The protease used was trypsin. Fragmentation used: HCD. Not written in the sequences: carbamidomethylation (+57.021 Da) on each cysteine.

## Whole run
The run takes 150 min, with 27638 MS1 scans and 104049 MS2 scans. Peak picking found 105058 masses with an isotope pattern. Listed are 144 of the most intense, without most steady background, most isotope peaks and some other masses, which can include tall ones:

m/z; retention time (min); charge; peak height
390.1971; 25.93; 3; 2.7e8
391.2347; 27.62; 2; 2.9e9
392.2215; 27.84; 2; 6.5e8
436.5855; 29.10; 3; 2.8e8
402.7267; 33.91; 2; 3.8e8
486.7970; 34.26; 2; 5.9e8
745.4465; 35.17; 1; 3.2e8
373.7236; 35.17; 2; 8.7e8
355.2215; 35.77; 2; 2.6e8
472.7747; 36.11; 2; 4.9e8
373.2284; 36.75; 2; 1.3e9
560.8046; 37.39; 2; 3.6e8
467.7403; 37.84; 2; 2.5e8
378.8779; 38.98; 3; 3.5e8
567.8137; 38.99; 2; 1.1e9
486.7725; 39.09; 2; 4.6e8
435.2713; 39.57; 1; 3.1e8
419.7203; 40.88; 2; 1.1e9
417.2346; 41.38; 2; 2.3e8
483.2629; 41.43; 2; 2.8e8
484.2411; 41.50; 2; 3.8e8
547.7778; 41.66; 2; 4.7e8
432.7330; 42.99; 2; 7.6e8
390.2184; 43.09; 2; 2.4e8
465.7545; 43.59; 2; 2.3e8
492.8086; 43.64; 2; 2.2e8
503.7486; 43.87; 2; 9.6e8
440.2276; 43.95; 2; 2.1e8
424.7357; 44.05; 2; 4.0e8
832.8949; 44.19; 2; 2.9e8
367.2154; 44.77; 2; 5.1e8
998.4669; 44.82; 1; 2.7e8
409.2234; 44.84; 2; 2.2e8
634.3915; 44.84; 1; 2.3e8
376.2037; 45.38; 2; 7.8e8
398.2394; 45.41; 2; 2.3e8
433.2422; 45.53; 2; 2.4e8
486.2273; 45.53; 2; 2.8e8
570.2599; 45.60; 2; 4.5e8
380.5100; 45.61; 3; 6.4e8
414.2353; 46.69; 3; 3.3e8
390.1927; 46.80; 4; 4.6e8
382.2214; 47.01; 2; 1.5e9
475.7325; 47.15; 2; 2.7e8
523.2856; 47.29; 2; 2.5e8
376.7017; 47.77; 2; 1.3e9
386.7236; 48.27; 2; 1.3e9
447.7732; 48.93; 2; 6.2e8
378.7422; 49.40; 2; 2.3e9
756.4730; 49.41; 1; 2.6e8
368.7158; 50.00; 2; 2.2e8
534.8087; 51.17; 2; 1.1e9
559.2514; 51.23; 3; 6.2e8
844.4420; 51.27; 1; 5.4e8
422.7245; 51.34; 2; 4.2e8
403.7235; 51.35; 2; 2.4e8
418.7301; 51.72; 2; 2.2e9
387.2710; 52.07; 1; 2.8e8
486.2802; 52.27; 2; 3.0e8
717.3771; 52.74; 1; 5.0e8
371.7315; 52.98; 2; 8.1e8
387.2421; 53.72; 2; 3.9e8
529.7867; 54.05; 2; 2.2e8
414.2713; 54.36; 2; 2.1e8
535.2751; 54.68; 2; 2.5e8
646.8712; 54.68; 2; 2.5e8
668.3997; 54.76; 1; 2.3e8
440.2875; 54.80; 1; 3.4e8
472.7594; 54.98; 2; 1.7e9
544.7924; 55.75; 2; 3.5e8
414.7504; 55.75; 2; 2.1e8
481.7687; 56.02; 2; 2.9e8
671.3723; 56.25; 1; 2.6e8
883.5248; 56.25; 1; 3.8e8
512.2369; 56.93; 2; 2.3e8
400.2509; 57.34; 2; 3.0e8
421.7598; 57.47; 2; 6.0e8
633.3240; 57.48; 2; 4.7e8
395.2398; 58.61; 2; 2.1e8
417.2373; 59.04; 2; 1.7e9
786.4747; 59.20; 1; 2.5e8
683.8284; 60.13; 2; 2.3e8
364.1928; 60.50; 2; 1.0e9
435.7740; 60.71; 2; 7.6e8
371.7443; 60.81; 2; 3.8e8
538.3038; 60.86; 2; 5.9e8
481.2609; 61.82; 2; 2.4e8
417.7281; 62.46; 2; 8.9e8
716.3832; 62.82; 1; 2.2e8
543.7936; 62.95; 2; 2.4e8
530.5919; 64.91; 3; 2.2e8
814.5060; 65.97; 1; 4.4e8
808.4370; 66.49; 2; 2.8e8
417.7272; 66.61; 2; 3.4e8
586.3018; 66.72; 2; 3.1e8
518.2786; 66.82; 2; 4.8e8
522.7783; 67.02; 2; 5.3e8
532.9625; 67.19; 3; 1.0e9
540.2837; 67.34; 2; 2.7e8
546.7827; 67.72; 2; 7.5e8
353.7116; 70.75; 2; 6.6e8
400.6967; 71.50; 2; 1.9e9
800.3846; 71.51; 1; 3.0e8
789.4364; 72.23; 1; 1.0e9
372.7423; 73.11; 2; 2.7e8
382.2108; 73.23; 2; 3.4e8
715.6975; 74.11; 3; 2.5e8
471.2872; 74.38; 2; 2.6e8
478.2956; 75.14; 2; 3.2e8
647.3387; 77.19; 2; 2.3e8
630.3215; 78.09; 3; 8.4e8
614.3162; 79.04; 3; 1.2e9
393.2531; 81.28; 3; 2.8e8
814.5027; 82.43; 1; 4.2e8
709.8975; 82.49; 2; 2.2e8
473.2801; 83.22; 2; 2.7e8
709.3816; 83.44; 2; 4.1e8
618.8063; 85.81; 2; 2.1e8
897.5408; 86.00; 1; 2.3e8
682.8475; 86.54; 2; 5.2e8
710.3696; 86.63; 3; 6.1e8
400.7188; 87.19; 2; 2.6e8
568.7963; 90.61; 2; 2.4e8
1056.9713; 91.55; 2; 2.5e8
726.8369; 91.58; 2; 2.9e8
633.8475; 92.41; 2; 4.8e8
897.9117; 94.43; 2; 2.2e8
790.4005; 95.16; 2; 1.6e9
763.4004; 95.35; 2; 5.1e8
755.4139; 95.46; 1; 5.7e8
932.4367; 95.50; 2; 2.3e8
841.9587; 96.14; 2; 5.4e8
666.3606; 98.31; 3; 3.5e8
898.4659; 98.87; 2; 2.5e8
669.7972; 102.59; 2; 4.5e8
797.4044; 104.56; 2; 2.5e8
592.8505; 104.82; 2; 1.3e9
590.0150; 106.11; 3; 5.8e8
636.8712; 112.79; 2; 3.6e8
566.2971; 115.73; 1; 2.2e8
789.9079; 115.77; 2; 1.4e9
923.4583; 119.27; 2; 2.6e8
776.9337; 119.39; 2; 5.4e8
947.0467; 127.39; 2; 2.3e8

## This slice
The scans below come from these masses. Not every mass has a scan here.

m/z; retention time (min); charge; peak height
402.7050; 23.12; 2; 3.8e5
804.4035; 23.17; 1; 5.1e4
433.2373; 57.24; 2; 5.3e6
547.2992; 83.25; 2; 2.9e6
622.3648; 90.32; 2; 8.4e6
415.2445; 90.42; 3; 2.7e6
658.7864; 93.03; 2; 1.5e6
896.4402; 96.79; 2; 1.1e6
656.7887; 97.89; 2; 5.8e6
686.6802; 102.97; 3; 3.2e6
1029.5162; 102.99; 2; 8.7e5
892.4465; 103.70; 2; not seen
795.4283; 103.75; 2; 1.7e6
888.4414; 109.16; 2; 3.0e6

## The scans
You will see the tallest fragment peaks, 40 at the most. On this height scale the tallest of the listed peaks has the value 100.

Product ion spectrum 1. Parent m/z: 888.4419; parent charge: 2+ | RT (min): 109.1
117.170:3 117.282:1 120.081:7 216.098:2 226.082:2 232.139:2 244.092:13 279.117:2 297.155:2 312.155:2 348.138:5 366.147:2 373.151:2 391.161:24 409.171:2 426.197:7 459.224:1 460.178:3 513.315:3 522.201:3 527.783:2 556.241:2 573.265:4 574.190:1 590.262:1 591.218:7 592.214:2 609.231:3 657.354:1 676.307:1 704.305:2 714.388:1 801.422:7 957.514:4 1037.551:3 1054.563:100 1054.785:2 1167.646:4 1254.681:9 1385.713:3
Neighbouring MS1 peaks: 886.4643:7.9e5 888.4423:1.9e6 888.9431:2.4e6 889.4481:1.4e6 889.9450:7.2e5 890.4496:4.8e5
Peaks accounted for: 120.08 (immonium F), 216.10 (a_2+), 226.08 (b_2-H2O+), 232.14 (y_2+), 244.09 (b_2+), 279.12 (FM internal), 348.14 (FMS-H2O internal), 366.15 (FMS internal), 373.15 (b_3-H2O+), 391.16 (b_3+), 513.32 (y_5+), 522.20 (b_4+), 527.78 (y_11++), 591.22 (b_5-H2O+), 592.21 (b_5-NH3+), 609.23 (b_5+), 704.31 (b_6-H2O+), 714.39 (y_7+), 801.42 (y_8+), 957.51 (y_10+), 1054.56 (y_11+), 1167.65 (y_12+), 1254.68 (y_13+), 1385.71 (y_14+)
First choice: NEFMSIPGVSSNPLAGR
Conf.: 99%

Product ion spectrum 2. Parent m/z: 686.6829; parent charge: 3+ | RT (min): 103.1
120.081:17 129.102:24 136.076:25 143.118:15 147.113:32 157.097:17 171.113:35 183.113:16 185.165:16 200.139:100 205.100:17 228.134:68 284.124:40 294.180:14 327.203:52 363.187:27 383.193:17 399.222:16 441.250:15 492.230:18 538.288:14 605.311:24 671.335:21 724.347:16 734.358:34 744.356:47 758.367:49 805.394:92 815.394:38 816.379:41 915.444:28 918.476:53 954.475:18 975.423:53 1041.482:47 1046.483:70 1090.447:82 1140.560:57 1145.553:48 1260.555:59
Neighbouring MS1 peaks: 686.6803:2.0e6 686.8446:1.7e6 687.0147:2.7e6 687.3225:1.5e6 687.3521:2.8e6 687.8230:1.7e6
Peaks accounted for: 129.10 (y_1-H2O+), 147.11 (y_1+), 284.12 (PGE internal), 363.19 (y_3+), 383.19 (PGEV internal), 399.22 (GEVI internal), 492.23 (y_4+), 605.31 (y_5+), 671.34 (b_6+), 734.36 (y_6+), 758.37 (b_7+), 805.39 (y_7+), 918.48 (y_8+), 1041.48 (b_10+), 1140.56 (b_11+)
First choice: KEGDQLSPGEVIAEIETDK
Conf.: 99%

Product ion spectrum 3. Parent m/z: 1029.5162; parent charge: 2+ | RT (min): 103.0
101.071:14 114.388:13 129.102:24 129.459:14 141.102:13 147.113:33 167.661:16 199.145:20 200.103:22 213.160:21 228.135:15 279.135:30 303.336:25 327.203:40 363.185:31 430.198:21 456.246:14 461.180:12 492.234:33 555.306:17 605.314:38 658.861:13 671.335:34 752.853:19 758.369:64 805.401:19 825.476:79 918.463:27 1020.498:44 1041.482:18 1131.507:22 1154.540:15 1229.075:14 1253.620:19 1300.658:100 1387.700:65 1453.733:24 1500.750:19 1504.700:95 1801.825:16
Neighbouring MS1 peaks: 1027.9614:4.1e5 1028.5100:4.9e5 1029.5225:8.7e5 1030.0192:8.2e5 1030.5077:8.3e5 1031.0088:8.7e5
The same neutral mass as scan 2, in a different charge state and at about the same time. Recurring here: scan 2's b_7+, b_10+, y_1+, y_3+, y_4+, y_5+, y_7+ and y_8+.
Peaks accounted for: 101.07 (immonium Q), 129.10 (y_1-H2O+), 147.11 (y_1+), 213.16 (VI internal), 363.19 (y_3+), 430.20 (b_4+), 492.23 (y_4+), 605.31 (y_5+), 671.34 (b_6+), 758.37 (b_7+), 805.40 (y_7+), 918.46 (y_8+), 1020.50 (p-H2O++), 1041.48 (b_10+), 1253.62 (b_12+), 1300.66 (y_12+), 1387.70 (y_13+), 1453.73 (b_14+), 1500.75 (y_14+)
First choice: KEGDQLSPGEVIAEIETDK
Conf.: 99%

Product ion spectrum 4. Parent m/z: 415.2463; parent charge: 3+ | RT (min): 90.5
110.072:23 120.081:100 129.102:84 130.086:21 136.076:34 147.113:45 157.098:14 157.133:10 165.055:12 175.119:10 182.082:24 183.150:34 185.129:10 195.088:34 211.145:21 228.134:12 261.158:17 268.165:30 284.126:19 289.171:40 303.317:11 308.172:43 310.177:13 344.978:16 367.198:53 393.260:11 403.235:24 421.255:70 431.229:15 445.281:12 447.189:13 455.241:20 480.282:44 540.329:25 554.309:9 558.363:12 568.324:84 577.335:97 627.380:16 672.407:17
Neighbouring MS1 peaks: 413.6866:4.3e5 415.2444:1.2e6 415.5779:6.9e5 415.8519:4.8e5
Peaks accounted for: 110.07 (immonium H), 120.08 (immonium F), 129.10 (y_1-H2O+), 130.09 (y_1-NH3+), 136.08 (immonium Y), 147.11 (y_1+), 183.15 (PL-CO internal), 195.09 (b_2+), 211.15 (PL internal), 261.16 (IF internal), 268.17 (PLG internal), 289.17 (y_5++), 308.17 (b_3+), 310.18 (y_2+), 367.20 (y_3+), 393.26 (a_4+), 421.26 (b_4+), 431.23 (PLGY internal), 480.28 (y_4+), 540.33 (a_5+), 568.32 (b_5+), 577.34 (y_5+)
First choice: HGIIFVPLGYK
Conf.: 99%

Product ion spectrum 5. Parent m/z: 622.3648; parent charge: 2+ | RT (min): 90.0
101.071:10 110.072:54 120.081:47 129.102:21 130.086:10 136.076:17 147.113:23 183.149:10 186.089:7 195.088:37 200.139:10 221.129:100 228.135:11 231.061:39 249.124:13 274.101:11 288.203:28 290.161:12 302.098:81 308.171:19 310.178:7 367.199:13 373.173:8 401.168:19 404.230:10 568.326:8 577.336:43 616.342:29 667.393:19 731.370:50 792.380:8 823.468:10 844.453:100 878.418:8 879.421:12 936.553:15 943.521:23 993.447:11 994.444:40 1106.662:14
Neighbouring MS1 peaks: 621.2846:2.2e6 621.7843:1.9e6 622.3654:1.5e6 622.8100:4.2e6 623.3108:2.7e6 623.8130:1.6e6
The same neutral mass as scan 4, at another charge. Recurring here: scan 4's b_2+, b_3+, b_5+, y_1+, y_2+, y_3+ and y_5+.
Peaks accounted for: 110.07 (immonium H), 120.08 (immonium F), 129.10 (y_1-H2O+), 130.09 (y_1-NH3+), 136.08 (immonium Y), 147.11 (y_1+), 195.09 (b_2+), 290.16 (b_3-H2O+), 308.17 (b_3+), 310.18 (y_2+), 367.20 (y_3+), 568.33 (b_5+), 577.34 (y_5+), 667.39 (b_6+), 823.47 (y_7+), 936.55 (y_8+), 1106.66 (y_10+)
First choice: HGIIFVPLGYK
Conf.: 99%

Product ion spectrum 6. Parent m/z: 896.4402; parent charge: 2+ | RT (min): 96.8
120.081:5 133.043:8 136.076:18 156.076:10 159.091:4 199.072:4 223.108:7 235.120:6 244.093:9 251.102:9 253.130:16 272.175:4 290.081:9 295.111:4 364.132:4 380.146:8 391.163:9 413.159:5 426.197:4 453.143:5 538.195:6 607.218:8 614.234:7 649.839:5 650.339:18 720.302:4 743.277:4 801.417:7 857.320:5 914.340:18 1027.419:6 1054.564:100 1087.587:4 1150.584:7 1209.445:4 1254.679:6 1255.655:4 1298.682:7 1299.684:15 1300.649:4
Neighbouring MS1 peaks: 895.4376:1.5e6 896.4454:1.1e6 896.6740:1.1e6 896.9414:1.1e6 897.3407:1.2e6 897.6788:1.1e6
Compared with scan 1, this peptide measures about 16.00 Da heavier. Recurring here: scan 1's b_2+, b_3+, y_8+, y_11+ and y_13+. Shifted by that mass: that scan's b_4+ to 538.20.
Peaks accounted for: 120.08 (immonium F), 244.09 (b_2+), 391.16 (b_3+), 538.20 (b_4+), 607.22 (b_5-H2O+), 720.30 (b_6-H2O+), 801.42 (y_8+), 1054.56 (y_11+), 1254.68 (y_13+)
First choice: NEFM(ox)SIPGVSSNPLAGR
Conf.: 90%

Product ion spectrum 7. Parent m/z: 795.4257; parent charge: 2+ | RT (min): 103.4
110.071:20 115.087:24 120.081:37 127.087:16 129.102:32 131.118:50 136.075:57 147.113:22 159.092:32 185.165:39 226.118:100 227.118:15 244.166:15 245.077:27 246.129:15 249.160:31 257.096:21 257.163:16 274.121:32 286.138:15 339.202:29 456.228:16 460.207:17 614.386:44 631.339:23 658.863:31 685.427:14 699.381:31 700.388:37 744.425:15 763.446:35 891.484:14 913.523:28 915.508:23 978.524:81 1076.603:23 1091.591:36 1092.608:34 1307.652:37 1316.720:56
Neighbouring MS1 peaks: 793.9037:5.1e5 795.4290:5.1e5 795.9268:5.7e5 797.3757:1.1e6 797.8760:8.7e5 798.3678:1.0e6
Peaks accounted for: 120.08 (immonium F), 129.10 (y_1-H2O+), 147.11 (y_1+), 246.13 (a_2+), 274.12 (b_2+), 339.20 (PQI internal), 631.34 (y_5+), 658.86 (y_11++), 744.43 (y_6+), 891.48 (y_7+), 978.52 (y_8+), 1316.72 (y_11+)
First choice: LCPQISFLDQQLK
Conf.: 99%

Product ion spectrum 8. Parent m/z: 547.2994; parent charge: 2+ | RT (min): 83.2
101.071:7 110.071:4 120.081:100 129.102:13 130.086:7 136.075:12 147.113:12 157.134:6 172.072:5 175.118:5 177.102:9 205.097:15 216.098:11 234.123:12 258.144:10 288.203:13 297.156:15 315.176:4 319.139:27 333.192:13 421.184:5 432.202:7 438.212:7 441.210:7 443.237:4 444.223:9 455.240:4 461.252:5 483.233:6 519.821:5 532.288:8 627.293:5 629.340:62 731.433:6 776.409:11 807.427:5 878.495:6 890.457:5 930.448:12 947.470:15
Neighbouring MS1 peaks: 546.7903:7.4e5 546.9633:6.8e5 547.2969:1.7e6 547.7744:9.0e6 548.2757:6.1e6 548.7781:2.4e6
Peaks accounted for: 101.07 (immonium Q), 120.08 (immonium F), 129.10 (y_1-H2O+), 130.09 (y_1-NH3+), 147.11 (y_1+), 216.10 (b_2+), 258.14 (y_2-NH3+), 731.43 (y_6+), 878.50 (y_7+), 930.45 (b_8-NH3+), 947.47 (b_8+)
First choice: TNFTELLQK
Conf.: 90%

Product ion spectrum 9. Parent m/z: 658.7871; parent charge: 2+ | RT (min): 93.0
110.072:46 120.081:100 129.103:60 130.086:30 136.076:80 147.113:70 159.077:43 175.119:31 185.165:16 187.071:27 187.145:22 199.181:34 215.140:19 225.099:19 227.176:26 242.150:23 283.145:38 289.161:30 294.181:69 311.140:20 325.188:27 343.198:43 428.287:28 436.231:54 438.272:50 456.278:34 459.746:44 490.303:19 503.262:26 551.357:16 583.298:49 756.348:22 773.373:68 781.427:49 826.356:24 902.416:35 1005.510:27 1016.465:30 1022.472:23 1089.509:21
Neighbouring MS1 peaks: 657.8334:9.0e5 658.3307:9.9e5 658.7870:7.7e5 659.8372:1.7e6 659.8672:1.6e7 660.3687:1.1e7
Peaks accounted for: 120.08 (immonium F), 159.08 (a_2+), 175.12 (y_1+), 187.07 (b_2+), 289.16 (y_2+), 436.23 (y_3+), 583.30 (y_4+), 756.35 (y_5-NH3+), 773.37 (y_5+), 902.42 (y_6+), 1016.47 (y_7+)
First choice: DANNEW(kyn)FFNR
Conf.: 90%

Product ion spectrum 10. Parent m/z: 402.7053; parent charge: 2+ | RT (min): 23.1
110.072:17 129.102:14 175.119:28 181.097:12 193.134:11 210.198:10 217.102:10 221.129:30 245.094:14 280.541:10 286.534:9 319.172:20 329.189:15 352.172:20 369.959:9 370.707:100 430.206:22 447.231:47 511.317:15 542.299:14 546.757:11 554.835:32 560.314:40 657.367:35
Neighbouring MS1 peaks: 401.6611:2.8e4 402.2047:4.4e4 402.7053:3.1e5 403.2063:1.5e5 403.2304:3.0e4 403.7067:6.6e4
Peaks accounted for: 175.12 (y_1+), 181.10 (b_2-CH4SO+), 217.10 (a_2+), 245.09 (b_2+), 319.17 (y_3+), 329.19 (y_6++), 370.71 (p-CH4SO++), 430.21 (y_4-NH3+), 447.23 (y_4+), 542.30 (y_5-H2O+), 560.31 (y_5+), 657.37 (y_6+)
First choice: M(ox)PLQSGR
Conf.: 99%

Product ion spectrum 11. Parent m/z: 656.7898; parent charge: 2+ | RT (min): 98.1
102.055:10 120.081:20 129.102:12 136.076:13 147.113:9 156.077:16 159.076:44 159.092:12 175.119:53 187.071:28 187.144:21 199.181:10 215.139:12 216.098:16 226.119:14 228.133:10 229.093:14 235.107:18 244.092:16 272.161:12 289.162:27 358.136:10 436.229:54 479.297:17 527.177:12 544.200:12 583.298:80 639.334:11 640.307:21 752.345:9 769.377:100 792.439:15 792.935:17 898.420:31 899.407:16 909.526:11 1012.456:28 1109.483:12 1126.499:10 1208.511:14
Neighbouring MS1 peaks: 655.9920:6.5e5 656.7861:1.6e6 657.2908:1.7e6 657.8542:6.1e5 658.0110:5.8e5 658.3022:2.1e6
Relative to scan 9, this peptide measures about 3.99 Da lighter. Recurring here: scan 9's b_2+, y_1+, y_2+, y_3+ and y_4+. Moved by the same mass: scan 9's y_5+ to 769.38, y_6+ to 898.42, y_7+ to 1012.46.
Peaks accounted for: 102.06 (immonium E), 120.08 (immonium F), 159.08 (a_2+), 159.09 (immonium W), 175.12 (y_1+), 187.07 (b_2+), 216.10 (NE-CO internal), 229.09 (NN internal), 244.09 (NE internal), 289.16 (y_2+), 358.14 (NNE internal), 436.23 (y_3+), 527.18 (b_5-NH3+), 544.20 (b_5+), 583.30 (y_4+), 752.35 (y_5-NH3+), 769.38 (y_5+), 898.42 (y_6+), 1012.46 (y_7+), 1109.48 (y_8-NH3+), 1126.50 (y_8+)
First choice: DANNEWFFNR
Conf.: 99%

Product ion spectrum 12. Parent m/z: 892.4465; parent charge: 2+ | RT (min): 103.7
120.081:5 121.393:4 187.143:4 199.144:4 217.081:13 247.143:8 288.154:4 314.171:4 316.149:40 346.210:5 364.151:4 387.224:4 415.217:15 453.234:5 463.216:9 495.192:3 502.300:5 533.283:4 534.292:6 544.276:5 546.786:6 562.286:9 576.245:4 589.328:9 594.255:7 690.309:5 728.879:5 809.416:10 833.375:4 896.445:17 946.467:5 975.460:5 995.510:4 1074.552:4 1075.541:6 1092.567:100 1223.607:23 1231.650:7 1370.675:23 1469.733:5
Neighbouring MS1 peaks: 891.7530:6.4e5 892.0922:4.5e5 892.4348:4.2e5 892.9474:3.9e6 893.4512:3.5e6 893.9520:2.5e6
Peaks accounted for: 533.28 (y_9++), 833.38 (b_9+), 946.47 (b_10+), 1074.55 (b_11+)
First choice: PVSGYSGANLKDHVDPK
Conf.: 35%

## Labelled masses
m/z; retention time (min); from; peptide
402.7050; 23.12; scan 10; M(ox)PLQSGR
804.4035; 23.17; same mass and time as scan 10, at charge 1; M(ox)PLQSGR
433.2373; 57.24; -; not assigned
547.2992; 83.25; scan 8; TNFTELLQK
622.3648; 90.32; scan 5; HGIIFVPLGYK
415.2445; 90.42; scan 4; HGIIFVPLGYK
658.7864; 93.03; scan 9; DANNEW(kyn)FFNR
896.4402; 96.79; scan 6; NEFM(ox)SIPGVSSNPLAGR
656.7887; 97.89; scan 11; DANNEWFFNR
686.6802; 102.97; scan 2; KEGDQLSPGEVIAEIETDK
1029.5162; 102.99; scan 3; KEGDQLSPGEVIAEIETDK
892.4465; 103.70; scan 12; PVSGYSGANLKDHVDPK (only a guess)
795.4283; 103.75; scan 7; LCPQISFLDQQLK
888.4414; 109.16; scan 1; NEFMSIPGVSSNPLAGR